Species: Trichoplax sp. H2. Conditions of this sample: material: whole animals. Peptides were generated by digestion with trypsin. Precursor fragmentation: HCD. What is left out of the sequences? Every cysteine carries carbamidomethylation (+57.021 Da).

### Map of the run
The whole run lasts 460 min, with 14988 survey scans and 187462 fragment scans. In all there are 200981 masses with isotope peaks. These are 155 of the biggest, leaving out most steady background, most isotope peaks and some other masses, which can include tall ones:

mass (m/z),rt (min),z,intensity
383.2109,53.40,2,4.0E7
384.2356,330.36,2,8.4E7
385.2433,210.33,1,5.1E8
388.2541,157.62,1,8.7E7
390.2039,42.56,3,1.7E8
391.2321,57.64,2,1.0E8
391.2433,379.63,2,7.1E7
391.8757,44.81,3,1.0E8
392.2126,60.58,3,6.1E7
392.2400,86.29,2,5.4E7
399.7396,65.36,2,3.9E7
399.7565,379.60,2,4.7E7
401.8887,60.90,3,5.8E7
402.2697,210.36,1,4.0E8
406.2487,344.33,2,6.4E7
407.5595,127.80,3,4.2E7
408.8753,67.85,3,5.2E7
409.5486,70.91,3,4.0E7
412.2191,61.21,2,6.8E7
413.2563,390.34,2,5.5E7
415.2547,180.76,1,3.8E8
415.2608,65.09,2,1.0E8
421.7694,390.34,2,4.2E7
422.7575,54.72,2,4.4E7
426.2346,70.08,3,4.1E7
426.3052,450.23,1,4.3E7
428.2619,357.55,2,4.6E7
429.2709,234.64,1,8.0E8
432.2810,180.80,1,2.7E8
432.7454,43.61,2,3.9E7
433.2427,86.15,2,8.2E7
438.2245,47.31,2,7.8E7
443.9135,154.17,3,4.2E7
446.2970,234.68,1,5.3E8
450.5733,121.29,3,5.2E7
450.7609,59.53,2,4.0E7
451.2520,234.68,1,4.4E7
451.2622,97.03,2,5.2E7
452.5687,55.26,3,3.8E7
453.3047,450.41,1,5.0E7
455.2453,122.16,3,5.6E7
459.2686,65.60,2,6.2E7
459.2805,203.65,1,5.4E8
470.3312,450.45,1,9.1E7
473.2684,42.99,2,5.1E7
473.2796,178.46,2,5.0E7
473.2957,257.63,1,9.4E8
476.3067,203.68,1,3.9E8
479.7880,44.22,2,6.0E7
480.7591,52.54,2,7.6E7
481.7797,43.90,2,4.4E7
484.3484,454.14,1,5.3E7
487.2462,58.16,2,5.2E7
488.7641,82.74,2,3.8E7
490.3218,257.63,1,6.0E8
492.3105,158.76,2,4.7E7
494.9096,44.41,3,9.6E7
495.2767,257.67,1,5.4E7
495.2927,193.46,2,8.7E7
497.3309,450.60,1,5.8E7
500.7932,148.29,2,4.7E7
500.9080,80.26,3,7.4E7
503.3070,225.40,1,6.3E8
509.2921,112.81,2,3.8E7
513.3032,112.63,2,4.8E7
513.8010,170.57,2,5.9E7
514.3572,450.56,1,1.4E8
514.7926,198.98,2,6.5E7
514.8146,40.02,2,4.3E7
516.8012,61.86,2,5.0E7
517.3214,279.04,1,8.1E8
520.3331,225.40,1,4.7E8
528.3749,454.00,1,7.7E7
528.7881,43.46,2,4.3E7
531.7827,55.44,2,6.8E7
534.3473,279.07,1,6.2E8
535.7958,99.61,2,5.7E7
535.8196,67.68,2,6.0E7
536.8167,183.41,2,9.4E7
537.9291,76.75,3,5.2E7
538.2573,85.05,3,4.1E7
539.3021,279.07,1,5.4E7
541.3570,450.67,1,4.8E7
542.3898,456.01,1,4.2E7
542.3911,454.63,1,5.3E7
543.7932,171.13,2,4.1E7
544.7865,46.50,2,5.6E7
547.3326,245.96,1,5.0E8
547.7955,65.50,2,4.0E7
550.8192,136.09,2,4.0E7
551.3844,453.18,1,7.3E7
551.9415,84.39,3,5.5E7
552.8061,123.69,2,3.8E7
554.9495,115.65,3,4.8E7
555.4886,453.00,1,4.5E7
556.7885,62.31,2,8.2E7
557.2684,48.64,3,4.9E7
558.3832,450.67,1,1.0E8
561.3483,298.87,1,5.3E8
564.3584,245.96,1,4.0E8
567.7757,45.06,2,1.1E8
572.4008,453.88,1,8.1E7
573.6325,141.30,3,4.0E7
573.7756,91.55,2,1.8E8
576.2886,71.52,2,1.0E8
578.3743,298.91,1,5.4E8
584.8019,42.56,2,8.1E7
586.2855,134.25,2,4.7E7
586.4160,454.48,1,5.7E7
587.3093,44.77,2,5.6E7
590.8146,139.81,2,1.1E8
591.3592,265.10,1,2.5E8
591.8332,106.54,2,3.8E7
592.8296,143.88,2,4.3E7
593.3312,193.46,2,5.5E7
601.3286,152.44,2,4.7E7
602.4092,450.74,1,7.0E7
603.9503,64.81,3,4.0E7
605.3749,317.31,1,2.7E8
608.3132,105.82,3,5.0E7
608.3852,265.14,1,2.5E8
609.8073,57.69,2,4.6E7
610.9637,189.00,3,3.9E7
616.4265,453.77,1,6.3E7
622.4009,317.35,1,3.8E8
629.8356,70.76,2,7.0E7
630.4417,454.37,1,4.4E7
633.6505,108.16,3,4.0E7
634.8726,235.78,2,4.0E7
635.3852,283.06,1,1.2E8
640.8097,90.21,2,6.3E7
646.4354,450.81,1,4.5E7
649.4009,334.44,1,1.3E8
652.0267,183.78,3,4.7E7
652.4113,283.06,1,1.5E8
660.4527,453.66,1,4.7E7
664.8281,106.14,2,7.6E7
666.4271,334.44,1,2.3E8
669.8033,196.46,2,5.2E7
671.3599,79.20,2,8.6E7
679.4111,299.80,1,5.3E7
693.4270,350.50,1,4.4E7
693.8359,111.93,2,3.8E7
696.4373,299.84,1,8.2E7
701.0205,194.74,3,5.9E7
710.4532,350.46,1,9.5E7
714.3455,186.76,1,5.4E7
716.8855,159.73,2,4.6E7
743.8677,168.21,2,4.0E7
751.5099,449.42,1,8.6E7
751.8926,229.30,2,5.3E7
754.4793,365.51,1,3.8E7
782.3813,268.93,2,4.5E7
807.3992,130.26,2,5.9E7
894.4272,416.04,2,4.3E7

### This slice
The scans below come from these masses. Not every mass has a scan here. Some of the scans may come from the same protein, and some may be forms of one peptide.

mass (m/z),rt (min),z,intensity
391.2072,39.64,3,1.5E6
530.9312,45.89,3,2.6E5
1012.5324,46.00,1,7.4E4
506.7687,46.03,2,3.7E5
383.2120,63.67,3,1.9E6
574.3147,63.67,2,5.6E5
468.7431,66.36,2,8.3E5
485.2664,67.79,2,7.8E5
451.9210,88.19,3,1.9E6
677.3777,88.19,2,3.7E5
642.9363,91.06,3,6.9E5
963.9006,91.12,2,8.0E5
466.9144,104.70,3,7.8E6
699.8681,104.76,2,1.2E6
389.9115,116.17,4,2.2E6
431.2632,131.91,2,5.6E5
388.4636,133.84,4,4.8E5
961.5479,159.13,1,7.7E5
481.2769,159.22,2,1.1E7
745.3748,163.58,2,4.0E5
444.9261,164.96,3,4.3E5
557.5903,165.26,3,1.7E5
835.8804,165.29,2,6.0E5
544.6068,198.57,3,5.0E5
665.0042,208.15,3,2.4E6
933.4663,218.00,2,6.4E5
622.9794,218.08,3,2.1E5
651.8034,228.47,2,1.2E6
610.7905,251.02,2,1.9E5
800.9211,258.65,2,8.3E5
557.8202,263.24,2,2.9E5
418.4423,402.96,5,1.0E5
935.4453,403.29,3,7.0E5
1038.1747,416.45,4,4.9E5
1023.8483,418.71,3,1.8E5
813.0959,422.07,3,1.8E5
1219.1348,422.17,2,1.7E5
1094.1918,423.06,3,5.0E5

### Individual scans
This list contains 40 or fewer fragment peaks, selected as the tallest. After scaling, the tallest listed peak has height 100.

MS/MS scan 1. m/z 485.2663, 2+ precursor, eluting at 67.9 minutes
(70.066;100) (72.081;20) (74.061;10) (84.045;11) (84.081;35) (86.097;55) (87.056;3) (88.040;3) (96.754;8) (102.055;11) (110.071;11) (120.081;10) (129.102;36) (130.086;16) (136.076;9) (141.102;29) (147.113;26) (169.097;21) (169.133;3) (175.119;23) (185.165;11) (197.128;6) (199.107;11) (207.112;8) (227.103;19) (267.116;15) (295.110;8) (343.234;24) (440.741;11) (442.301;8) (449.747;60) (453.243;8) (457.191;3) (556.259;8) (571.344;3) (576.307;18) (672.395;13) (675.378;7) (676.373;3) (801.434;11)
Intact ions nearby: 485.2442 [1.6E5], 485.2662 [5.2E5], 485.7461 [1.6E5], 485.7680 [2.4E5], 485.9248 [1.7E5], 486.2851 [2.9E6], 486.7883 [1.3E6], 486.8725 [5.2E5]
Interpreted peaks: 147.113 y1 +K, 343.234 y3 +PV, 442.301 y4 +V, 571.344 y5 +E, 672.395 y6 +T, 801.434 y7 +E, 449.747 y8++ +P, 169.097 b2 +AP, 129.102 y1-H2O, 130.086 y1-NH3, 440.741 y8-H2O++, 141.102 a2, 169.133 int. VP-CO, 197.128 int. VP, 199.107 int. PE-CO, 227.103 int. PE, 457.191 int. PETE, 556.259 int. PETEV, 70.066 immonium P, 72.081 immonium V, 74.061 immonium T, 84.045 immonium E-H2O, 84.081 immonium K-NH3, 102.055 immonium E
Sequence: APETEVPVK
Match confidence: 0.99
Runners-up: none in contention
From: Cytochrome P450 (TRIADDRAFT_51915, B3RL83, Trichoplax adhaerens)

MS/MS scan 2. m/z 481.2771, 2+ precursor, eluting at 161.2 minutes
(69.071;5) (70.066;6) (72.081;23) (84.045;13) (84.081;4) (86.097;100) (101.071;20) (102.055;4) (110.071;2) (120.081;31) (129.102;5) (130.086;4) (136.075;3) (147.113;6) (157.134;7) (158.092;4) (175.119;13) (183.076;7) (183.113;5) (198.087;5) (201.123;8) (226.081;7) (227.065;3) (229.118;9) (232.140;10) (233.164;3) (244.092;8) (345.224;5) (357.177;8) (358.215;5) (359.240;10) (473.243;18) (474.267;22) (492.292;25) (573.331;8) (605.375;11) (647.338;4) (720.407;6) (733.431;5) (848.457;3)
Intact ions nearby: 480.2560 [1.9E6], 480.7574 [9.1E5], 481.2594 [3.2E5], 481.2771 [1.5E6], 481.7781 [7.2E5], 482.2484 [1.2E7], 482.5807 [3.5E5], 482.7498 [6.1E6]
Interpreted peaks: 175.119 y1 +R, 232.140 y2 +G, 345.224 y3 +I, 492.292 y4 +F, 605.375 y5 +I, 733.431 y6 +Q, 848.457 y7 +D, 229.118 b2 +ID, 357.177 b3 +Q, 158.092 y1-NH3, 201.123 a2, 84.045 immonium Q-NH3, 86.097 immonium L/I, 101.071 immonium Q, 120.081 immonium F
Sequence: IDQIFIGR
Match confidence: 0.99
Runners-up: none in contention
From: Uncharacterized protein (TRIADDRAFT_19184, B3RIY1, Trichoplax adhaerens)
Probable co-eluting peptide: QDFVDALR [z=2] - 244.092 b2, 359.240 y3, 474.267 y4, 573.331 y5, 720.407 y6

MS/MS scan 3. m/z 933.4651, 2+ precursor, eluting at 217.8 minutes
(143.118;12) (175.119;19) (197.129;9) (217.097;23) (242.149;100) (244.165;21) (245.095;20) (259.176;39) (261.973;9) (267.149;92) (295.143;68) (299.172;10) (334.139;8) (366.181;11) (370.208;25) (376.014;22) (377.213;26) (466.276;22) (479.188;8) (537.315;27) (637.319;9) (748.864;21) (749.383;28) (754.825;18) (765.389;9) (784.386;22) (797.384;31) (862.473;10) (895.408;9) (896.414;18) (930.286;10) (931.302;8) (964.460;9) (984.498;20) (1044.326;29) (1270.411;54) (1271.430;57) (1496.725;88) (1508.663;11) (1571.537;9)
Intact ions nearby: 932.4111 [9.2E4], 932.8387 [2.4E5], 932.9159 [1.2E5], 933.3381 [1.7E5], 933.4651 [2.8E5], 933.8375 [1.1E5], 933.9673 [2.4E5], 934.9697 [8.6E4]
Interpreted peaks: 244.165 y2 +PK, 637.319 y5 +YET, 784.386 y6 +F, 984.498 y8 +TV, 1496.725 y13, 748.864 y13++, 242.149 b3 +AGL, 370.208 b4 +Q, 299.172 int. GLQ
Sequence: AGLQPSNDVTVFYETPK
Match confidence: 0.90
Runners-up: none in contention
From: isoleucine--tRNA ligase (TRIADDRAFT_25814, B3RWY6, Trichoplax adhaerens)

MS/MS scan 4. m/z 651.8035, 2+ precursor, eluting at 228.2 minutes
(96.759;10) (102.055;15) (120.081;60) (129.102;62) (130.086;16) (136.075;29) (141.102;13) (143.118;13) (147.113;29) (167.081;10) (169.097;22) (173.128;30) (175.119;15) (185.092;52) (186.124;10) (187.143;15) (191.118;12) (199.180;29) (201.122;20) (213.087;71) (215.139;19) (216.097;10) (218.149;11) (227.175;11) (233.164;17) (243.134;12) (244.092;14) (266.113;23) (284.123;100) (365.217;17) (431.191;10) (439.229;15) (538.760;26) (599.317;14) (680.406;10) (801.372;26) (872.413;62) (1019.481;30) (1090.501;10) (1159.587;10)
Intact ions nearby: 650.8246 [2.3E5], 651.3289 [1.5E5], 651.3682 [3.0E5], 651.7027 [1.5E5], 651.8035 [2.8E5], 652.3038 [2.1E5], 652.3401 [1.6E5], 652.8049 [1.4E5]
Interpreted peaks: 147.113 y1 +K, 218.149 y2 +A, 365.217 y3 +F, 599.317 y5 +SF, 801.372 y7 +SD, 872.413 y8 +A, 1019.481 y9 +F, 213.087 b2 +DP, 284.123 b3 +A, 431.191 b4 +F, 129.102 y1-H2O, 130.086 y1-NH3, 201.122 y2-NH3, 266.113 b3-H2O, 185.092 a2, 141.102 int. PA-CO, 169.097 int. PA, 120.081 immonium F
Sequence: DPAFASDSFFAK
Match confidence: 0.99
Runners-up: none in contention
From: Uncharacterized protein (TRIADDRAFT_19184, B3RIY1, Trichoplax adhaerens)

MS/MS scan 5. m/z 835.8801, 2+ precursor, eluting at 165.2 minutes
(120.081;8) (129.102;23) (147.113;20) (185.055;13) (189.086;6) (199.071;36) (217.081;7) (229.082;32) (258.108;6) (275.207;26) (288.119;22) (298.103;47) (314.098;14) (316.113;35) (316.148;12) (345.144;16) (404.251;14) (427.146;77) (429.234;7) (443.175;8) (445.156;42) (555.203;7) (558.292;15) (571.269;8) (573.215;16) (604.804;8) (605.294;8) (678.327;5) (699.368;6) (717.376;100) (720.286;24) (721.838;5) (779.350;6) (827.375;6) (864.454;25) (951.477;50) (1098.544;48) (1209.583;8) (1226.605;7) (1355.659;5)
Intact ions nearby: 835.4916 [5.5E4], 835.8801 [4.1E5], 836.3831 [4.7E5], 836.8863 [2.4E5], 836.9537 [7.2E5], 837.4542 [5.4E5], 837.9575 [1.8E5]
Interpreted peaks: 147.113 y1 +K, 275.207 y2 +K, 404.251 y3 +E, 717.376 y6 +PSE, 951.477 y8 +SF, 1098.544 y9 +F, 1226.605 y10 +Q, 678.327 y11++ +E, 721.838 y12++ +S, 779.350 y13++ +D, 229.082 b2 +(ac)-AD, 316.113 b3 +S, 445.156 b4 +E, 573.215 b5 +Q, 720.286 b6 +F, 129.102 y1-H2O, 699.368 y6-H2O, 1209.583 y10-NH3, 604.804 y10-H2O++, 605.294 y10-NH3++, 298.103 b3-H2O, 427.146 b4-H2O, 555.203 b5-H2O, 288.119 a3, 189.086 int. SE-CO, 199.071 int. SE-H2O, 217.081 int. SE, 258.108 int. EQ, 443.175 int. PSEE, 571.269 int. PSEEK, 120.081 immonium F
Sequence: (ac)-ADSEQFSFPSEEKK
Match confidence: 0.99
Runners-up: none in contention
From: isoleucine--tRNA ligase (TRIADDRAFT_25814, B3RWY6, Trichoplax adhaerens)

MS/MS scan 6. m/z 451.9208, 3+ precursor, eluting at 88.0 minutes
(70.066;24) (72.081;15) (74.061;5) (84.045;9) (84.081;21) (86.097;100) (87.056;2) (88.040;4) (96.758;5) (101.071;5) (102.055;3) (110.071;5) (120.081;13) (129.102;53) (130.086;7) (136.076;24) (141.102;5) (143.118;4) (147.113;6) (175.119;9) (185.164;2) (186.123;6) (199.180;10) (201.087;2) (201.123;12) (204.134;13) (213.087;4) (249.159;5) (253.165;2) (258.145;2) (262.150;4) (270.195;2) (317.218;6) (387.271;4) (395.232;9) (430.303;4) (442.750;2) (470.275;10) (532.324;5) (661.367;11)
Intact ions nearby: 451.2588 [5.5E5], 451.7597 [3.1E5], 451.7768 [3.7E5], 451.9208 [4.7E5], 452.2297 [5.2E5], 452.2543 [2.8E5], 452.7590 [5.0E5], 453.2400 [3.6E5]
Interpreted peaks: 147.113 y1 +K, 74.061 y1++, 204.134 y2 +G, 317.218 y3 +L, 430.303 y4 +L, 442.750 y8++, 270.195 b2 +LR, 470.275 b4 +AE, 129.102 y1-H2O, 130.086 y1-NH3, 186.123 y2-H2O, 253.165 b2-NH3, 201.087 int. AE, 213.087 int. PD, 70.066 immonium P, 84.045 immonium E-H2O, 84.081 immonium K-NH3, 86.097 immonium L/I, 87.056 immonium N, 88.040 immonium D, 101.071 immonium Q, 102.055 immonium E
Sequence: LRAEPDNQLLGK
Match confidence: 0.99
Runners-up: none in contention
From: isoleucine--tRNA ligase (TRIADDRAFT_25814, B3RWY6, Trichoplax adhaerens)

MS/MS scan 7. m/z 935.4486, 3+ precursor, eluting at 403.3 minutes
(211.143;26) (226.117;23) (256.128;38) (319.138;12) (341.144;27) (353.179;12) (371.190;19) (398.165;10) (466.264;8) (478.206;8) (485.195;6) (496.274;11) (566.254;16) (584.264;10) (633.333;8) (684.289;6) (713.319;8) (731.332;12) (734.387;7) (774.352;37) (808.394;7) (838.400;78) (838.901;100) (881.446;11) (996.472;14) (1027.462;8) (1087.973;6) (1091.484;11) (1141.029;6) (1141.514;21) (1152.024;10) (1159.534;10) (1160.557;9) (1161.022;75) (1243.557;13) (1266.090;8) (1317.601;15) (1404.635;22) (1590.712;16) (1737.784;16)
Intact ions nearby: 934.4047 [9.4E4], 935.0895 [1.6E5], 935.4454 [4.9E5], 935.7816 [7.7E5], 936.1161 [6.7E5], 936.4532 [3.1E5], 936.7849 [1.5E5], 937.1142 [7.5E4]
Interpreted peaks: 496.274 y4, 633.333 y5 +H, 996.472 y8 +DFT, 1159.534 y9 +Y, 1317.601 y11 +GT, 1404.635 y12 +S, 1590.712 y13 +W, 1737.784 y14 +F, 1161.022 y20++, 1266.090 y22++ +PI, 371.190 b4, 1243.557 y10-NH3, 1152.024 y20-H2O++, 256.128 b3-H2O, 353.179 b4-H2O, 466.264 b5-H2O, 211.143 int. PI, 226.117 int. PQ, 341.144 int. PQD, 398.165 int. PQDG, 478.206 int. FWSG, 485.195 int. PQDGS, 584.264 int. PQDGSV
Sequence: SSVPIPQDGSVFWSGTYDFTHSYVK
Match confidence: 0.99
Runners-up: none in contention
From: Uncharacterized protein (TRIADDRAFT_19184, B3RIY1, Trichoplax adhaerens)

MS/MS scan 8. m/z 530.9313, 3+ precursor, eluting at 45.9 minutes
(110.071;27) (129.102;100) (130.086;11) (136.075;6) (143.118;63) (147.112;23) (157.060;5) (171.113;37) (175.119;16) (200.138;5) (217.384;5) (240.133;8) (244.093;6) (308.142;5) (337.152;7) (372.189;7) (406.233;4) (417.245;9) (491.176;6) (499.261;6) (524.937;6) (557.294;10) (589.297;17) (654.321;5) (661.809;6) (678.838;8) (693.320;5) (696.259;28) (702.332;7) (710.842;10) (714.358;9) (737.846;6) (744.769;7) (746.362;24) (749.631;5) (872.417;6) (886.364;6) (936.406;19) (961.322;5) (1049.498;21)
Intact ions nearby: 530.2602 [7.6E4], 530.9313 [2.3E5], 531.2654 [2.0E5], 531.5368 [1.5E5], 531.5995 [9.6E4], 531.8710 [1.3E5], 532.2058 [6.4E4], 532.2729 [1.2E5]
Interpreted peaks: -
Sequence: unknown

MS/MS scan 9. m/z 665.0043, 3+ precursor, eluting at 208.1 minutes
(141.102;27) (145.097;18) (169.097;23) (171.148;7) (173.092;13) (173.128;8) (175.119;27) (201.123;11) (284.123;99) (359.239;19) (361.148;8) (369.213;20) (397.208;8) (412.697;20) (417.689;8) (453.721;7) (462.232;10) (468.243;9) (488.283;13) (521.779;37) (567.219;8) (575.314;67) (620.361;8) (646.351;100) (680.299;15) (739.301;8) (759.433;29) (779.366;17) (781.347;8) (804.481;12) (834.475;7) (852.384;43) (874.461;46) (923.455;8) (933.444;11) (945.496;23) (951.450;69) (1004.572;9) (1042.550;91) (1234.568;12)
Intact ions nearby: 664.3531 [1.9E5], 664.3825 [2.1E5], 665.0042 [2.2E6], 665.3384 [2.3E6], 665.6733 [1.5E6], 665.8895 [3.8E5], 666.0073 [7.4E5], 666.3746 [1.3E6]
Interpreted peaks: -
Sequence: unidentified

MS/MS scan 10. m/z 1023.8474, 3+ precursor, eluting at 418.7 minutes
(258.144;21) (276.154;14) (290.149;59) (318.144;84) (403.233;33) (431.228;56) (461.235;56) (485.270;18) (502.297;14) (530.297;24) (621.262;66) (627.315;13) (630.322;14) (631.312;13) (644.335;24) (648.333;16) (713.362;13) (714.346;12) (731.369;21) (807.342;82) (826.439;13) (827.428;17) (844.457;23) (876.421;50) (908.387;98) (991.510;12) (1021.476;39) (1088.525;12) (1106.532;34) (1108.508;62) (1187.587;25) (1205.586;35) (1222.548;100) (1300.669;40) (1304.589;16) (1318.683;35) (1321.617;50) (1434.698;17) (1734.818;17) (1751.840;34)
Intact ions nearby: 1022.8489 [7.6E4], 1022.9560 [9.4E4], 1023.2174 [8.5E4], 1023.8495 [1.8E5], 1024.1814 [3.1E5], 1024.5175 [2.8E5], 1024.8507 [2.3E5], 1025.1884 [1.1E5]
Interpreted peaks: 276.154 y2 +EK, 461.235 y4 +GQ, 621.262 y5 +C, 807.342 y6 +W, 908.387 y7 +T, 1021.476 y8 +L, 1108.508 y9 +S, 1222.548 y10 +N, 1321.617 y11 +V, 1434.698 y12 +L, 1751.840 y15 +PGY, 876.421 y15++, 258.144 b3 +TVG, 485.270 b5 +NL, 648.333 b6 +Y, 991.510 b9 +TLE, 1106.532 b10 +D, 1318.683 b12 +VL, 1304.589 y11-NH3, 1734.818 y15-NH3, 630.322 b6-H2O, 631.312 b6-NH3, 731.369 b7-H2O, 844.457 b8-H2O, 1088.525 b10-H2O, 1187.587 b11-H2O, 1300.669 b12-H2O, 318.144 int. PGY, 431.228 int. LPGY, 530.297 int. PGYLV, 644.335 int. PGYLVN
Sequence: TVGNLYTLEDVLPGYLVNSLTWCGQEK
Match confidence: 0.99
Runners-up: none in contention
From: Uncharacterized protein (TRIADDRAFT_19184, B3RIY1, Trichoplax adhaerens)

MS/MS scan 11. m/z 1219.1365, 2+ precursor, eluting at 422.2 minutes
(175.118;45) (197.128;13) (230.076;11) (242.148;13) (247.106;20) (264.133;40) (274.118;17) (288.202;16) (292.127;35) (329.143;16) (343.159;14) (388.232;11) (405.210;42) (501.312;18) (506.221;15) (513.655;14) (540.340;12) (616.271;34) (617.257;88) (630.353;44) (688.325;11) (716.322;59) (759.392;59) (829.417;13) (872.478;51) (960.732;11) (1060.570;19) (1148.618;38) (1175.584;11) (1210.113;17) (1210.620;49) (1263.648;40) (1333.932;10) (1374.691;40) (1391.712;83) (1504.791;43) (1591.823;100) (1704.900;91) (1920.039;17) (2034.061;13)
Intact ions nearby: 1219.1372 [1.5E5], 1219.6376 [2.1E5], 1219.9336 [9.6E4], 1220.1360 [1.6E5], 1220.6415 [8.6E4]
Interpreted peaks: 175.118 y1 +R, 388.232 y3 +NV, 501.312 y4 +L, 630.353 y5 +E, 759.392 y6 +E, 872.478 y7 +L, 1148.618 y9 +YI, 1263.648 y10 +D, 1391.712 y11 +Q, 1504.791 y12 +L, 1591.823 y13 +S, 1704.900 y14 +L, 292.127 b2 +QY, 405.210 b3 +L, 1374.691 y11-NH3, 274.118 b2-H2O, 616.271 b5-H2O, 617.257 b5-NH3, 716.322 b6-NH3, 264.133 a2, 1210.113 precursor-H2O++, 1210.620 precursor-NH3++, 230.076 int. ND, 242.148 int. LQ, 329.143 int. NDV, 343.159 int. LND, 506.221 int. YLND
Sequence: QYLNDVLSLQDYILEELNVR
Match confidence: 0.99
Runners-up: none in contention
From: isoleucine--tRNA ligase (TRIADDRAFT_25814, B3RWY6, Trichoplax adhaerens)

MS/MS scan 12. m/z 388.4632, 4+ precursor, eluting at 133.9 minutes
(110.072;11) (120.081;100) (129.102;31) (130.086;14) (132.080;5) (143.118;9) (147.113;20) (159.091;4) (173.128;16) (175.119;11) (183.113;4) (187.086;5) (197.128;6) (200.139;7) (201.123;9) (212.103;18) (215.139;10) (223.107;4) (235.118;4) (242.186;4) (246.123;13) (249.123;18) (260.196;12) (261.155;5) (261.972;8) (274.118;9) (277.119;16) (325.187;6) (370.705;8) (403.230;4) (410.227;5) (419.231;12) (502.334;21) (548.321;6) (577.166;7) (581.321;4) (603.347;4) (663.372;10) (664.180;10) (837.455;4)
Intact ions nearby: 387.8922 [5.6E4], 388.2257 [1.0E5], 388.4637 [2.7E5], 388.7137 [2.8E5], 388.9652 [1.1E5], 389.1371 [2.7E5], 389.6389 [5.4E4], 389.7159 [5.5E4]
Interpreted peaks: 147.113 y1 +K, 261.155 y2 +N, 603.347 y5 +DKV, 370.705 y6++ +H, 837.455 y7 +P, 419.231 y7++, 581.321 y10++ +PNL, 277.119 b2 +FE, 129.102 y1-H2O, 130.086 y1-NH3, 410.227 y7-H2O++, 249.123 a2, 212.103 int. PN, 235.118 int. PH, 325.187 int. LPN, 110.072 immonium H, 120.081 immonium F
Sequence: FELPNLPHDKVNK
Match confidence: 0.99
Runners-up: none in contention
From: Uncharacterized protein (TRIADDRAFT_19184, B3RIY1, Trichoplax adhaerens)

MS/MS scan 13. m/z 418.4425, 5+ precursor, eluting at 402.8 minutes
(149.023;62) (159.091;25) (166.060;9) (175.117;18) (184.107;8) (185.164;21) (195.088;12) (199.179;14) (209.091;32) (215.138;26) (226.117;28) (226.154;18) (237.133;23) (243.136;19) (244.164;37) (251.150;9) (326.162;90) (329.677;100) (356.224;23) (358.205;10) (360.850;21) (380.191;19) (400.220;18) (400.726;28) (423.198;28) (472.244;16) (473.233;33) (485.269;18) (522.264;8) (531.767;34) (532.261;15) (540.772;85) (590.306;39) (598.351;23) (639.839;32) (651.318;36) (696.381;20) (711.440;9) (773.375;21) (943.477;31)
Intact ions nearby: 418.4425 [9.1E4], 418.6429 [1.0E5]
Interpreted peaks: 244.164 y2 +PK, 358.205 y3 +N, 473.233 y4 +D, 329.677 y6++ +GK, 773.375 y7 +D, 943.477 y9 +GI, 472.244 y9++, 540.772 y10++ +H, 360.850 y10+++, 590.306 y11++ +V, 639.839 y12++ +V, 696.381 y13++ +I, 226.154 y2-H2O, 531.767 y10-H2O++, 532.261 y10-NH3++, 195.088 int. HG, 237.133 int. VH, 356.224 int. NKI, 423.198 int. HGID, 485.269 int. NKIE
Sequence: VNKIEIIVVHGIDGKDNPK
Match confidence: 0.99
Runners-up: none in contention
From: Uncharacterized protein (TRIADDRAFT_19184, B3RIY1, Trichoplax adhaerens)

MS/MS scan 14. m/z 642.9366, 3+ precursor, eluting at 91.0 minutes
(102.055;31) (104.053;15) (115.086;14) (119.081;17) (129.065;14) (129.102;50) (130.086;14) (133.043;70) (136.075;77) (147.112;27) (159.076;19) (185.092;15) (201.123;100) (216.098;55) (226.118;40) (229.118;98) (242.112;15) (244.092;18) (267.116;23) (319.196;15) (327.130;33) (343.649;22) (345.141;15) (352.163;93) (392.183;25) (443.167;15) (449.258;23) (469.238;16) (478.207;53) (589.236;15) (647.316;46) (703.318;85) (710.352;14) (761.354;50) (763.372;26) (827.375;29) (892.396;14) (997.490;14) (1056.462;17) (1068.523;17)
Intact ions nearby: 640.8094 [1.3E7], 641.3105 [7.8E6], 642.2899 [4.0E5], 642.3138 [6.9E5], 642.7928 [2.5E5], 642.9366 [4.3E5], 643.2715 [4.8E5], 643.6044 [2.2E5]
Interpreted peaks: 147.112 y1 +K, 478.207 y4 +GCN, 703.318 y6 +PQ, 352.163 y6++, 185.092 b2 +SP, 242.112 b3 +G, 469.238 b5 +IN, 761.354 b7 +YE, 129.102 y1-H2O, 130.086 y1-NH3, 589.236 y5-NH3, 343.649 y6-NH3++, 443.167 int. PQGC, 102.055 immonium E, 133.043 immonium C(cam), 136.075 immonium Y
Sequence: SPGINYETCSDPQGCNK
Match confidence: 0.90
Runners-up: none in contention
From: Uncharacterized protein (TRIADDRAFT_19184, B3RIY1, Trichoplax adhaerens)

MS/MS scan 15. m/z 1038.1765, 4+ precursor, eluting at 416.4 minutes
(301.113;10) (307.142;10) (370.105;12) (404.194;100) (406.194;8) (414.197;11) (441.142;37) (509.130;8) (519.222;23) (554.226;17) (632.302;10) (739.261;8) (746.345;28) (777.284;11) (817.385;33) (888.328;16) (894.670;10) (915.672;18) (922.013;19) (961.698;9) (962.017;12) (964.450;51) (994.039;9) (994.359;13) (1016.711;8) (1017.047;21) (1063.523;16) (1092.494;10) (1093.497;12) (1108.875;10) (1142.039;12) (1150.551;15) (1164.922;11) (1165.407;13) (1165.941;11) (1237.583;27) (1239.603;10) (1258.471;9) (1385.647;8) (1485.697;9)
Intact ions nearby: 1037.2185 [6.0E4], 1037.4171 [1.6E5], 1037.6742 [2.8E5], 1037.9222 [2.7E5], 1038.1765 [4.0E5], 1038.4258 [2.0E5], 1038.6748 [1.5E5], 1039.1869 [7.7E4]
Interpreted peaks: 307.142 y2 +CK, 404.194 y3 +P, 519.222 y4 +D, 632.302 y5 +L, 746.345 y6 +N, 817.385 y7 +A, 964.450 y8 +F, 1063.523 y9 +V, 1150.551 y10 +S, 1237.583 y11 +S, 1485.697 y13 +TF, 1165.941 b19++, 414.197 int. ANLD
Sequence: CSDYQ(deam)ASHTMEHEVDCHELWM(ox)TFSSVFANLDPCK with an M+1 precursor
Match confidence: 0.55
Runners-up: CSDYQASHTMEHEVDCHELWM(ox)TFSSVFANLDPCK with an M+2 precursor (confidence 0.25); CSDYQASHTM(ox)EHEVDCHELWMTFSSVFANLDPCK with an M+2 precursor (confidence 0.10)
From: Uncharacterized protein (TRIADDRAFT_19184, B3RIY1, Trichoplax adhaerens)

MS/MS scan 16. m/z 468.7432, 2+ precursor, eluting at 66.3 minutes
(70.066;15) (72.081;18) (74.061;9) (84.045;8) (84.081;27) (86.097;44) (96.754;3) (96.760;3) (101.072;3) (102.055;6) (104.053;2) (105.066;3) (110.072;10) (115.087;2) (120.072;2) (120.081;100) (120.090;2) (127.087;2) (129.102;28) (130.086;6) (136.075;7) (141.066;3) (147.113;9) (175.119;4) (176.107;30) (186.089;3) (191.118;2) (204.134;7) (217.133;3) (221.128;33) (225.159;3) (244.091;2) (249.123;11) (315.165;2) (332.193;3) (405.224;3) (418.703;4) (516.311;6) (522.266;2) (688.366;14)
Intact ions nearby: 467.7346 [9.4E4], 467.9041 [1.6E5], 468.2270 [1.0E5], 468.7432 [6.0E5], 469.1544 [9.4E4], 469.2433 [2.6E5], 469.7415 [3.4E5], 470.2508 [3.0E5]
Interpreted peaks: 147.113 y1 +K, 204.134 y2 +G, 332.193 y3 +Q, 516.311 y5 +AL, 688.366 y7 +GD, 249.123 b2 +FT, 129.102 y1-H2O, 130.086 y1-NH3, 315.165 y3-NH3, 221.128 a2, 186.089 int. QG, 244.091 int. GDA, 74.061 immonium T, 84.045 immonium Q-NH3, 84.081 immonium K-NH3, 86.097 immonium L/I, 101.072 immonium Q, 120.081 immonium F
Sequence: FTGDALQGK
Match confidence: 0.99
Runners-up: none in contention
From: isoleucine--tRNA ligase (TRIADDRAFT_25814, B3RWY6, Trichoplax adhaerens)

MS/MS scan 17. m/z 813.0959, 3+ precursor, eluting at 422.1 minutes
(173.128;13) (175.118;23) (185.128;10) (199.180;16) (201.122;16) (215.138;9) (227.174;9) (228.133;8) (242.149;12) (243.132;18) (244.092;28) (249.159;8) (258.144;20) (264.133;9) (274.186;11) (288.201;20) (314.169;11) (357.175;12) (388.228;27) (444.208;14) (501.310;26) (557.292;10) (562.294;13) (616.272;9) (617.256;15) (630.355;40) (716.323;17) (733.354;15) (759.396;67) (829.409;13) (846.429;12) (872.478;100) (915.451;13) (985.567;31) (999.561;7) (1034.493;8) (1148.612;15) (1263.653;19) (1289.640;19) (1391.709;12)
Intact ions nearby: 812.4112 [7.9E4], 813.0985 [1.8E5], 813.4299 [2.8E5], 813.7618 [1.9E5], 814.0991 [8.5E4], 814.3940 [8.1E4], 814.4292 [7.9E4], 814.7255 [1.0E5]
The same neutral mass as scan 11, at another charge and at about the same time. Recurring here: scan 11's y3, y4, y5, y6, y7, y9, y10 and y11.
Interpreted peaks: 175.118 y1 +R, 274.186 y2 +V, 388.228 y3 +N, 501.310 y4 +L, 630.355 y5 +E, 759.396 y6 +E, 872.478 y7 +L, 985.567 y8 +I, 1148.612 y9 +Y, 1263.653 y10 +D, 1391.709 y11 +Q, 733.354 b6, 846.429 b7 +L, 1289.640 b11, 616.272 b5-H2O, 617.256 b5-NH3, 716.323 b6-NH3, 829.409 b7-NH3, 915.451 b8-H2O, 264.133 a2, 173.128 int. LS-CO, 199.180 int. IL-CO, 201.122 int. LS, 215.138 int. LE-CO, 227.174 int. IL, 228.133 int. LN, 242.149 int. LQ, 243.132 int. LE, 244.092 int. QD, 357.175 int. LQD, 444.208 int. SLQD
Sequence: QYLNDVLSLQDYILEELNVR
Match confidence: 0.99
Runners-up: none in contention
From: isoleucine--tRNA ligase (TRIADDRAFT_25814, B3RWY6, Trichoplax adhaerens)

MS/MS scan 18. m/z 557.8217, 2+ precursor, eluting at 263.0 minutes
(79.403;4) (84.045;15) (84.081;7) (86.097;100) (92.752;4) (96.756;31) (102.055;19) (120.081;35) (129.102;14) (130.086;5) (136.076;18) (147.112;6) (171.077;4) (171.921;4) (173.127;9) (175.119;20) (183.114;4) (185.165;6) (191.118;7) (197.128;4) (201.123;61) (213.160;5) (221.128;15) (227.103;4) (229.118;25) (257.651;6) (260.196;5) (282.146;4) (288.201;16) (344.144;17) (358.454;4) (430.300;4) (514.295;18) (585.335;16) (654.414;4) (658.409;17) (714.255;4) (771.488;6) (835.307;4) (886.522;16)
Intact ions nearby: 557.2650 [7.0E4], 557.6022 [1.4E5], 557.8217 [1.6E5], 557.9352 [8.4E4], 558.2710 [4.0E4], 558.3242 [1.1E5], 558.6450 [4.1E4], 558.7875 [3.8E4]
Interpreted peaks: 147.112 y1 +K, 260.196 y2 +L, 430.300 y4 +GL, 658.409 y6 +ID, 771.488 y7 +I, 886.522 y8 +D, 229.118 b2 +VE, 344.144 b3 +D, 129.102 y1-H2O, 130.086 y1-NH3, 201.123 a2, 84.045 immonium E-H2O, 84.081 immonium K-NH3, 86.097 immonium L/I, 102.055 immonium E
Sequence: VEDIIDGLLK
Match confidence: 0.99
Runners-up: none in contention
From: isoleucine--tRNA ligase (TRIADDRAFT_25814, B3RWY6, Trichoplax adhaerens)

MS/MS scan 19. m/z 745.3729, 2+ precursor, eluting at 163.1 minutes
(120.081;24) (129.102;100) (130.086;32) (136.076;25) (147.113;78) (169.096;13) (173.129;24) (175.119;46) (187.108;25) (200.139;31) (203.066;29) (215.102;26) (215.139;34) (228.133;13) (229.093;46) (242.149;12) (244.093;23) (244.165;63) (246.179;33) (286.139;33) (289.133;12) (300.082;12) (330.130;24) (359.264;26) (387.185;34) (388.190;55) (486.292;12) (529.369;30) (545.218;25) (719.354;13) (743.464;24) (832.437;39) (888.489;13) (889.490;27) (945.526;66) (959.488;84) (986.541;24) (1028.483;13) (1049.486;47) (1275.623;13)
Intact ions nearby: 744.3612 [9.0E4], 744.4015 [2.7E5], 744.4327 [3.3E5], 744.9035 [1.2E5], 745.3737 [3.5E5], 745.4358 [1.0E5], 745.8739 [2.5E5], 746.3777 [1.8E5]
Interpreted peaks: 147.113 y1 +K, 246.179 y2 +V, 719.354 y6, 832.437 y7 +I, 945.526 y8 +I, 203.066 b2 +SD, 545.218 b5 +DNI, 129.102 y1-H2O, 130.086 y1-NH3, 300.082 b3-H2O
Sequence: SDDNIIIQDTEVK
Match confidence: 0.99
Runners-up: none in contention
From: isoleucine--tRNA ligase (TRIADDRAFT_25814, B3RWY6, Trichoplax adhaerens)

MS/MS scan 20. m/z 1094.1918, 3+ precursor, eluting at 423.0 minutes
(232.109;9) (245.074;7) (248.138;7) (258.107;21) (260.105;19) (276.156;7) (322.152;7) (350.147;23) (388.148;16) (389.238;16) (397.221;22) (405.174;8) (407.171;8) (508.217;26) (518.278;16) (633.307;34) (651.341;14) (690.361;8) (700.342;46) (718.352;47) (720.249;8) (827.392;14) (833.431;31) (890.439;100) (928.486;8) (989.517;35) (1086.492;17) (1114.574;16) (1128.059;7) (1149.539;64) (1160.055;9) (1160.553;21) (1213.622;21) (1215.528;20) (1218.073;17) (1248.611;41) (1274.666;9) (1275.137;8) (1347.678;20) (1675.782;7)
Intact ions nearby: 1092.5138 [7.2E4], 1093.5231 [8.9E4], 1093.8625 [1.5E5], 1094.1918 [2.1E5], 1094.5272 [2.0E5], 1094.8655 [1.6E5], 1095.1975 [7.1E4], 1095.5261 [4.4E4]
Interpreted peaks: 276.156 y2 +EK, 389.238 y3 +L, 518.278 y4 +E, 633.307 y5 +D, 833.431 y7 +SI, 890.439 y8 +G, 989.517 y9 +V, 1149.539 y10 +C, 1248.611 y11 +V, 1347.678 y12 +V, 350.147 b2 +YW, 407.171 b3 +G, 508.217 b4 +T, 718.352 b6 +PI, 928.486 b8 +PL, 1114.574 b9 +W, 1213.622 b10 +V, 1675.782 b14, 700.342 b6-H2O, 322.152 a2, 690.361 a6, 232.109 int. MQ-CO, 245.074 int. ED, 258.107 int. QE, 260.105 int. MQ, 397.221 int. PLW
Sequence: YWGTPIPLWVSEDMQEVVCVGSIDELEK with an M+1 precursor
Match confidence: 0.98
Runners-up: none in contention
From: isoleucine--tRNA ligase (TRIADDRAFT_25814, B3RWY6, Trichoplax adhaerens)

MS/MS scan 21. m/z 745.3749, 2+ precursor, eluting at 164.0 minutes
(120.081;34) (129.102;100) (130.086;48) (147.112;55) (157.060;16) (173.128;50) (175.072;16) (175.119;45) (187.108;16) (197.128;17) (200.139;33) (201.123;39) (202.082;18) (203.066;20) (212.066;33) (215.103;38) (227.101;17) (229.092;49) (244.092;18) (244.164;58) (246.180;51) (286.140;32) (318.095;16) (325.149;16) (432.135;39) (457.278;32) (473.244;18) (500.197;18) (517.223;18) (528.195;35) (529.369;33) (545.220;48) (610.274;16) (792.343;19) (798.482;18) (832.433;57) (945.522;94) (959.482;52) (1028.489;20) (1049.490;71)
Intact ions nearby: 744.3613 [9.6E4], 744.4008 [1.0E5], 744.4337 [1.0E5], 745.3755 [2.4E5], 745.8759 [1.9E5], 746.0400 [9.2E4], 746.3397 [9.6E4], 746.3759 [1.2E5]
Same precursor as scan 19. The peaks in common include scan 19's b2, b5, y1, y2, y7 and y8.
Interpreted peaks: 147.112 y1 +K, 246.180 y2 +V, 832.433 y7, 945.522 y8 +I, 203.066 b2 +SD, 318.095 b3 +D, 432.135 b4 +N, 545.220 b5 +I, 129.102 y1-H2O, 130.086 y1-NH3, 528.195 b5-NH3, 175.072 a2, 517.223 a5
Sequence: SDDNIIIQDTEVK
Match confidence: 0.99
Runners-up: none in contention
From: isoleucine--tRNA ligase (TRIADDRAFT_25814, B3RWY6, Trichoplax adhaerens)

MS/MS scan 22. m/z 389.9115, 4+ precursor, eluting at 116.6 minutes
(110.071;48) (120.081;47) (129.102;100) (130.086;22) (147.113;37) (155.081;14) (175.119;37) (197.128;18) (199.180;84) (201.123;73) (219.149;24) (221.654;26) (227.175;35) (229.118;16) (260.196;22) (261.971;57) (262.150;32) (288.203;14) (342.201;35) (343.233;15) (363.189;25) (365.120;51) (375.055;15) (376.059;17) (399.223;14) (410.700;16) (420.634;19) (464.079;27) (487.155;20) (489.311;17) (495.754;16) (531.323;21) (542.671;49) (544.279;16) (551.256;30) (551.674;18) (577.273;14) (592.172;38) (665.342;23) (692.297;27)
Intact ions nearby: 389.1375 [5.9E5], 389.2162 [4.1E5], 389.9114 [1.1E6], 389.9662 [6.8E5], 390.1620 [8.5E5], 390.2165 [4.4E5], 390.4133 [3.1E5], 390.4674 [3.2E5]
Interpreted peaks: -
Sequence: unassigned

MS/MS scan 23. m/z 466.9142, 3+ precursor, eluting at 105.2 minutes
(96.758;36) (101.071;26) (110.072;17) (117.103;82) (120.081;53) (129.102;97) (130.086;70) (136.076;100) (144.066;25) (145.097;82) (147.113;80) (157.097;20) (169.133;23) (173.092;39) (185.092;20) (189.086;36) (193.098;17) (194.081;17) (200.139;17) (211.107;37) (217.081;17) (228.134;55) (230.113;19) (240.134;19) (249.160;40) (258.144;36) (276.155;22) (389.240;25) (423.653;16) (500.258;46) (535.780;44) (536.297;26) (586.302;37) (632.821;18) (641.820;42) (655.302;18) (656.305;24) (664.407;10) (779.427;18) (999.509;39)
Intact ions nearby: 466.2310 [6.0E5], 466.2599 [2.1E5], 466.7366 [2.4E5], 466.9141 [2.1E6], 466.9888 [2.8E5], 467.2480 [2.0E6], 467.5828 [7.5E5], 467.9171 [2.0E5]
Interpreted peaks: 147.113 y1 +K, 276.155 y2 +E, 389.240 y3 +I, 664.407 y5 +KF, 779.427 y6 +D, 999.509 y8 +GY, 500.258 y8++, 535.780 y9++ +A, 586.302 y10++ +T, 228.134 b2 +VQ, 129.102 y1-H2O, 130.086 y1-NH3, 258.144 y2-H2O, 641.820 y11-NH3++, 211.107 b2-NH3, 200.139 a2, 145.097 int. TA-CO, 173.092 int. TA, 230.113 int. QT, 101.071 immonium Q, 120.081 immonium F, 136.076 immonium Y
Sequence: VQTAGYDKFIEK
Match confidence: 0.99
Runners-up: none in contention
From: Uncharacterized protein (TRIADDRAFT_19184, B3RIY1, Trichoplax adhaerens)

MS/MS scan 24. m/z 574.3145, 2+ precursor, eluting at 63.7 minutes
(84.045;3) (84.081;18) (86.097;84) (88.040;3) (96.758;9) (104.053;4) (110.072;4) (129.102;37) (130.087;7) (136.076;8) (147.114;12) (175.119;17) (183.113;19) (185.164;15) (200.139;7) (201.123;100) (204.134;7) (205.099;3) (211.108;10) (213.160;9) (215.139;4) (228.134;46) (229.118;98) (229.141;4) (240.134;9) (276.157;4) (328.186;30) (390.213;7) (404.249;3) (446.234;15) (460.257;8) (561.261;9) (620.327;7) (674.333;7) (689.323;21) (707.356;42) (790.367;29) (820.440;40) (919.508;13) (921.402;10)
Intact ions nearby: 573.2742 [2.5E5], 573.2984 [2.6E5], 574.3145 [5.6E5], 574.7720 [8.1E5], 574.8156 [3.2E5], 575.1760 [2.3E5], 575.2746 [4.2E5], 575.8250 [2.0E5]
Interpreted peaks: 147.114 y1 +K, 276.157 y2 +E, 404.249 y3 +K, 620.327 y5 +SE, 707.356 y6 +S, 820.440 y7 +L, 919.508 y8 +V, 460.257 y8++, 229.118 b2 +DL, 328.186 b3 +V, 129.102 y1-H2O, 130.087 y1-NH3, 211.108 b2-H2O, 88.040 a1, 201.123 a2, 185.164 int. LV-CO, 213.160 int. LV, 84.045 immonium E-H2O, 84.081 immonium K-NH3, 86.097 immonium L/I
Sequence: DLVLSSEKEK
Match confidence: 0.99
Runners-up: none in contention
From: isoleucine--tRNA ligase (TRIADDRAFT_25814, B3RWY6, Trichoplax adhaerens)
Probable co-eluting peptide: LNMTQDAAER [z=2] - 175.119 y1, 228.134 b2, 446.234 y4, 561.261 y5, 689.323 y6, 790.367 y7, 921.402 y8

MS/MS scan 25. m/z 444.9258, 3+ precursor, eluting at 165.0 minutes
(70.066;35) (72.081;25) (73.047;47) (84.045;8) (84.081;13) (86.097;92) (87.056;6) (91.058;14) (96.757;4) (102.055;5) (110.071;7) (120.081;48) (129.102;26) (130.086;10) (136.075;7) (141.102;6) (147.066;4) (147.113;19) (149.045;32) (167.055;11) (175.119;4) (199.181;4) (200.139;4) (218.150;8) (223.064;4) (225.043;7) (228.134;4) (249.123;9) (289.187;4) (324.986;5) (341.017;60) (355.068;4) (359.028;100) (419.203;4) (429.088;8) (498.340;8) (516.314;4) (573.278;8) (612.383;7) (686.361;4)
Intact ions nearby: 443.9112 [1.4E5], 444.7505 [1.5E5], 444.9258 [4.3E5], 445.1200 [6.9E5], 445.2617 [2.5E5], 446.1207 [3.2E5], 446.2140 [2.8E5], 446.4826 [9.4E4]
Interpreted peaks: 147.113 y1 +K, 218.150 y2 +A, 289.187 y3 +A, 516.314 y5 +NL, 129.102 y1-H2O, 130.086 y1-NH3, 200.139 y2-H2O, 612.383 y6-NH3, 419.203 b4-H2O, 573.278 b6-H2O, 686.361 b7-H2O, 102.055 a1, 70.066 immonium P, 84.045 immonium E-H2O, 84.081 immonium K-NH3, 86.097 immonium L/I, 87.056 immonium N, 110.071 immonium H
Sequence: EGIHPGLLNLAAK
Match confidence: 0.90
Runners-up: none in contention
From: Cytochrome P450 (TRIADDRAFT_51915, B3RL83, Trichoplax adhaerens)

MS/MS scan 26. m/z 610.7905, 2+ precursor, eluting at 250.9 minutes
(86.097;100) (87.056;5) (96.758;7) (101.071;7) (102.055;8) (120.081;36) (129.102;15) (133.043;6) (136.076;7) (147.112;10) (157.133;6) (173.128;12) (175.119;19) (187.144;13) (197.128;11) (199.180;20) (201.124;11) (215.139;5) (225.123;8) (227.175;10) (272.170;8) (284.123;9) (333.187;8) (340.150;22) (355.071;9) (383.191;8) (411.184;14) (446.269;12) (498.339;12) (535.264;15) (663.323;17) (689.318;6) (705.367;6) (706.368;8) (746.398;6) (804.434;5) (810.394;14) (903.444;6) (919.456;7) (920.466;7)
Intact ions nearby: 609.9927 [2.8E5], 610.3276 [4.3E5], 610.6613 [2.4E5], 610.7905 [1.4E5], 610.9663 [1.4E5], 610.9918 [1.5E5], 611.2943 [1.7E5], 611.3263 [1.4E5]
Interpreted peaks: 175.119 y1 +R, 535.264 y4 +SCL, 663.323 y5 +Q, 810.394 y6 +F, 225.123 b2 +(pyro)-QI, 340.150 b3 +D, 411.184 b4 +A, 197.128 a2, 383.191 a4, 86.097 immonium L/I, 101.071 immonium Q, 120.081 immonium F, 133.043 immonium C(cam)
Sequence: (pyro)-QIDAFQSCLR
Match confidence: 0.99
Runners-up: none in contention
From: isoleucine--tRNA ligase (TRIADDRAFT_25814, B3RWY6, Trichoplax adhaerens)

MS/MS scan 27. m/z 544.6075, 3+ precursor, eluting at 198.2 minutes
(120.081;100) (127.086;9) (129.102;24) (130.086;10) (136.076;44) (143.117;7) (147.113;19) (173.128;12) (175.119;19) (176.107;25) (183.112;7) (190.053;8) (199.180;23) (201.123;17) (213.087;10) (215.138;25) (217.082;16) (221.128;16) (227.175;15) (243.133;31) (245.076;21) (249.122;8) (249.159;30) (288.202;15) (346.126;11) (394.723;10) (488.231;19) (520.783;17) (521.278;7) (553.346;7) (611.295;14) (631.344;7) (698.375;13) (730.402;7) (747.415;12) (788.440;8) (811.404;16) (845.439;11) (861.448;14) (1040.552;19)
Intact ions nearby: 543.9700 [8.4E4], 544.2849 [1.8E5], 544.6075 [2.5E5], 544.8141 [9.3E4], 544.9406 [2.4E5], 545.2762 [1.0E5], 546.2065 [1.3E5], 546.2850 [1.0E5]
Interpreted peaks: 147.113 y1 +K, 553.346 y5, 1040.552 y9, 520.783 y9++, 249.122 b2 +FT, 129.102 y1-H2O, 130.086 y1-NH3, 221.128 a2, 346.126 int. TDE, 120.081 immonium F
Sequence: FTDEVPDFQGLHVK
Match confidence: 0.90
Runners-up: none in contention
From: isoleucine--tRNA ligase (TRIADDRAFT_25814, B3RWY6, Trichoplax adhaerens)

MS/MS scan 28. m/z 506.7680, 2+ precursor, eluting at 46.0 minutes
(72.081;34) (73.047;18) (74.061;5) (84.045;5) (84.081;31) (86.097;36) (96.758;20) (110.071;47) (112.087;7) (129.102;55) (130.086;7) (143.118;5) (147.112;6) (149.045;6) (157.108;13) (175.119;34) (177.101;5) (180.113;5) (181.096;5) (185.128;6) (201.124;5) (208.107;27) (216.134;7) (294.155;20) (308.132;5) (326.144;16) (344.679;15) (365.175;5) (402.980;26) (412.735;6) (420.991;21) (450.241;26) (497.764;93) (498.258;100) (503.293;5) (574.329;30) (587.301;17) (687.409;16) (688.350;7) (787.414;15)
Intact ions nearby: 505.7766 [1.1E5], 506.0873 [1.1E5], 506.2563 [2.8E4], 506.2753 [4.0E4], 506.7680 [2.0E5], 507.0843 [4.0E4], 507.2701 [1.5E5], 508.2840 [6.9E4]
Interpreted peaks: 175.119 y1 +R, 450.241 y4 +GFA, 587.301 y5 +H, 294.155 y5++, 688.350 y6 +T, 344.679 y6++, 787.414 y7 +V, 157.108 y1-H2O, 208.107 b2-H2O, 497.764 precursor-H2O++, 498.258 precursor-NH3++, 201.124 int. VT, 72.081 immonium V, 74.061 immonium T, 84.045 immonium Q-NH3, 110.071 immonium H, 112.087 immonium R-NH3
Sequence: QPVTHGFAR
Match confidence: 0.99
Runners-up: none in contention
From: isoleucine--tRNA ligase (TRIADDRAFT_25814, B3RWY6, Trichoplax adhaerens)
Probable co-eluting peptide: TSHIAGGITR [z=2] - 326.144 b3, 503.293 y5, 574.329 y6, 687.409 y7

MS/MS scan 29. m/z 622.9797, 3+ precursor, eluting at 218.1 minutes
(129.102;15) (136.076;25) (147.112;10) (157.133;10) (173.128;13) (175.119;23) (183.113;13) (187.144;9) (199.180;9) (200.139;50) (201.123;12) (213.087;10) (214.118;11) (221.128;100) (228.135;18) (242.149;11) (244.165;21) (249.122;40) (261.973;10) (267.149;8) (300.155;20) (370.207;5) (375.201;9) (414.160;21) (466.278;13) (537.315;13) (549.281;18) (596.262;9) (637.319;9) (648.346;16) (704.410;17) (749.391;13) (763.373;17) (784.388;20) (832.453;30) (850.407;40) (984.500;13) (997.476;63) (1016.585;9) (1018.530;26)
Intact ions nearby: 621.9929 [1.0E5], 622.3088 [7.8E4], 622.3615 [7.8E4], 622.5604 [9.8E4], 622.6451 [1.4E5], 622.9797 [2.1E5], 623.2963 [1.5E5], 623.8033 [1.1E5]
Interpreted peaks: 147.112 y1 +K, 244.165 y2 +P, 637.319 y5 +YET, 784.388 y6 +F, 984.500 y8 +TV, 242.149 b3 +AGL, 370.207 b4 +Q, 129.102 y1-H2O, 136.076 immonium Y
Sequence: AGLQPSNDVTVFYETPK with an M+1 precursor
Match confidence: 0.85
Runners-up: other (confidence 0.15)
From: isoleucine--tRNA ligase (TRIADDRAFT_25814, B3RWY6, Trichoplax adhaerens)

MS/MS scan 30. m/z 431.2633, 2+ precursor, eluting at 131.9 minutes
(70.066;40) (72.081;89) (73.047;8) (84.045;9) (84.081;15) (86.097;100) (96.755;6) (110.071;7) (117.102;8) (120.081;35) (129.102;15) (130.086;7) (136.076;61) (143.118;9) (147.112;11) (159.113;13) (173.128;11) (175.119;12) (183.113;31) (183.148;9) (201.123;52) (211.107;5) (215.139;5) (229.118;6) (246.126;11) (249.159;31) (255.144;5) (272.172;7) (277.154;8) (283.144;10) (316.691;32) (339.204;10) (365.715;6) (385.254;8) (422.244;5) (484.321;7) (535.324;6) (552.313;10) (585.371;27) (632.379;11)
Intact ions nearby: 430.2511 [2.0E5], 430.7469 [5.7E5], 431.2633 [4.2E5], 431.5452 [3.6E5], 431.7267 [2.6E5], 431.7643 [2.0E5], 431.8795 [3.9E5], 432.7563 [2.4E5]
Interpreted peaks: 175.119 y1 +R, 272.172 y2 +P, 385.254 y3 +I, 484.321 y4 +V, 585.371 y5 +T, 277.154 b2 +LY, 255.144 y2-NH3, 365.715 y6-H2O++, 249.159 a2, 173.128 int. TV-CO, 183.113 int. TV-H2O, 201.123 int. TV, 70.066 immonium P, 72.081 immonium V, 86.097 immonium L/I, 136.076 immonium Y
Sequence: LYTVIPR
Match confidence: 0.98
Runners-up: none in contention
From: isoleucine--tRNA ligase (TRIADDRAFT_25814, B3RWY6, Trichoplax adhaerens)

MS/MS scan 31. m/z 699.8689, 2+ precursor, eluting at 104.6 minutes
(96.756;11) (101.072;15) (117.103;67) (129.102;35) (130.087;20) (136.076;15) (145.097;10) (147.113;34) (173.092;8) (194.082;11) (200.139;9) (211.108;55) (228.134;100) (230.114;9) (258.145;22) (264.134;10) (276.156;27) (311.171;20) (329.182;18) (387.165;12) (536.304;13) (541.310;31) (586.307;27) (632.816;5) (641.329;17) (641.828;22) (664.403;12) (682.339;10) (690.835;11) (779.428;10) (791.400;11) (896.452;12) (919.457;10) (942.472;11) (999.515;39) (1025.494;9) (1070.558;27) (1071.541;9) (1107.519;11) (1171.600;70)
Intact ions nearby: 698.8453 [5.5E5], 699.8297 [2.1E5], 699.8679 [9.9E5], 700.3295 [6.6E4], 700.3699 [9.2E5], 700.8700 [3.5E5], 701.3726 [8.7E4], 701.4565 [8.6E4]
Same neutral mass as scan 23, at another charge. The peaks in common include that scan's b2, y1, y2, y5, y6, y8 and y10++.
Interpreted peaks: 147.113 y1 +K, 276.156 y2 +E, 536.304 y4 +FI, 664.403 y5 +K, 779.428 y6 +D, 999.515 y8 +GY, 1070.558 y9 +A, 1171.600 y10 +T, 586.307 y10++, 228.134 b2 +VQ, 329.182 b3 +T, 129.102 y1-H2O, 130.087 y1-NH3, 258.145 y2-H2O, 641.329 y11-H2O++, 211.108 b2-NH3, 311.171 b3-H2O, 200.139 a2, 145.097 int. TA-CO, 173.092 int. TA, 230.114 int. QT, 101.072 immonium Q, 136.076 immonium Y, 641.828 y11-H2O++ isotope
Sequence: VQTAGYDKFIEK
Match confidence: 0.99
Runners-up: none in contention
From: Uncharacterized protein (TRIADDRAFT_19184, B3RIY1, Trichoplax adhaerens)
Probable co-eluting peptide: QYGMQSYPPTAR [z=2] - 541.310 y5, 791.400 y7, 919.457 y8, 1107.519 y10

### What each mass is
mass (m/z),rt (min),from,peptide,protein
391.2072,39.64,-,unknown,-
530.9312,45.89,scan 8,unknown,-
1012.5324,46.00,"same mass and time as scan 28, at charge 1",QPVTHGFAR,isoleucine--tRNA ligase (B3RWY6)
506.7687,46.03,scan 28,QPVTHGFAR,isoleucine--tRNA ligase (B3RWY6)
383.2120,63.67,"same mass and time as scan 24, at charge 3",DLVLSSEKEK,isoleucine--tRNA ligase (B3RWY6)
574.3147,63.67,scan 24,DLVLSSEKEK,isoleucine--tRNA ligase (B3RWY6)
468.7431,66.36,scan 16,FTGDALQGK,isoleucine--tRNA ligase (B3RWY6)
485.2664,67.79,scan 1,APETEVPVK,Cytochrome P450 (B3RL83)
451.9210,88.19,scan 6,LRAEPDNQLLGK,isoleucine--tRNA ligase (B3RWY6)
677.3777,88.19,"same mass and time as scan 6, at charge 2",LRAEPDNQLLGK,isoleucine--tRNA ligase (B3RWY6)
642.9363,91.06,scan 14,SPGINYETCSDPQGCNK,Uncharacterized protein (B3RIY1)
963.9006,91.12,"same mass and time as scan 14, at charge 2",SPGINYETCSDPQGCNK,Uncharacterized protein (B3RIY1)
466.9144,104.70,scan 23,VQTAGYDKFIEK,Uncharacterized protein (B3RIY1)
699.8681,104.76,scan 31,VQTAGYDKFIEK,Uncharacterized protein (B3RIY1)
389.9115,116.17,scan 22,unknown,-
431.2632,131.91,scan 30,LYTVIPR,isoleucine--tRNA ligase (B3RWY6)
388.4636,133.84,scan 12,FELPNLPHDKVNK,Uncharacterized protein (B3RIY1)
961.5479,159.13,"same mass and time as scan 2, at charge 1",IDQIFIGR,Uncharacterized protein (B3RIY1)
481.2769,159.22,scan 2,IDQIFIGR,Uncharacterized protein (B3RIY1)
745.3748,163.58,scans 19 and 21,SDDNIIIQDTEVK,isoleucine--tRNA ligase (B3RWY6)
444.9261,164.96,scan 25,EGIHPGLLNLAAK,Cytochrome P450 (B3RL83)
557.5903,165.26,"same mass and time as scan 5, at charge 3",(ac)-ADSEQFSFPSEEKK,isoleucine--tRNA ligase (B3RWY6)
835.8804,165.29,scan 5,(ac)-ADSEQFSFPSEEKK,isoleucine--tRNA ligase (B3RWY6)
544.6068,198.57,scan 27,FTDEVPDFQGLHVK,isoleucine--tRNA ligase (B3RWY6)
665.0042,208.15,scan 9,unknown,-
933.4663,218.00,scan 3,AGLQPSNDVTVFYETPK,isoleucine--tRNA ligase (B3RWY6)
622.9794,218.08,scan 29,AGLQPSNDVTVFYETPK with an M+1 precursor,isoleucine--tRNA ligase (B3RWY6)
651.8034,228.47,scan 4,DPAFASDSFFAK,Uncharacterized protein (B3RIY1)
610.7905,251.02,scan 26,(pyro)-QIDAFQSCLR,isoleucine--tRNA ligase (B3RWY6)
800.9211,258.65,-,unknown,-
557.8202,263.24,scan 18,VEDIIDGLLK,isoleucine--tRNA ligase (B3RWY6)
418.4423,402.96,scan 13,VNKIEIIVVHGIDGKDNPK,Uncharacterized protein (B3RIY1)
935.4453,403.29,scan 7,SSVPIPQDGSVFWSGTYDFTHSYVK,Uncharacterized protein (B3RIY1)
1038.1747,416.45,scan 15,CSDYQ(deam)ASHTMEHEVDCHELWM(ox)TFSSVFANLDPCK with an M+1 precursor (modification uncertain),Uncharacterized protein (B3RIY1)
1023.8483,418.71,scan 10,TVGNLYTLEDVLPGYLVNSLTWCGQEK,Uncharacterized protein (B3RIY1)
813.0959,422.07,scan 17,QYLNDVLSLQDYILEELNVR,isoleucine--tRNA ligase (B3RWY6)
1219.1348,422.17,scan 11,QYLNDVLSLQDYILEELNVR,isoleucine--tRNA ligase (B3RWY6)
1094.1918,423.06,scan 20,YWGTPIPLWVSEDMQEVVCVGSIDELEK with an M+1 precursor,isoleucine--tRNA ligase (B3RWY6)

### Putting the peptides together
- Scans 1 and 25: 2 peptides of Cytochrome P450 (TRIADDRAFT_51915, B3RL83, Trichoplax adhaerens). These scans cover residues 55-67 and 227-235 of its 258 residues.
- Scans 2, 4, 7, 10, 12, 13, 14, 15, 23 and 31: 9 peptides of Uncharacterized protein (TRIADDRAFT_19184, B3RIY1, Trichoplax adhaerens). These scans cover residues 38-160 and 191-231 of its 276 residues.
- Scans 3, 5, 6, 11, 16, 17, 18, 19, 20, 21, 24, 26, 27, 28, 29 and 30: 13 peptides of isoleucine--tRNA ligase (TRIADDRAFT_25814, B3RWY6, Trichoplax adhaerens). These scans cover residues 2-15, 22-31, 277-285, 356-369, 417-426, 462-489, 716-722, 858-887, 892-903, 1002-1018 and 1043-1064 of its 1065 residues.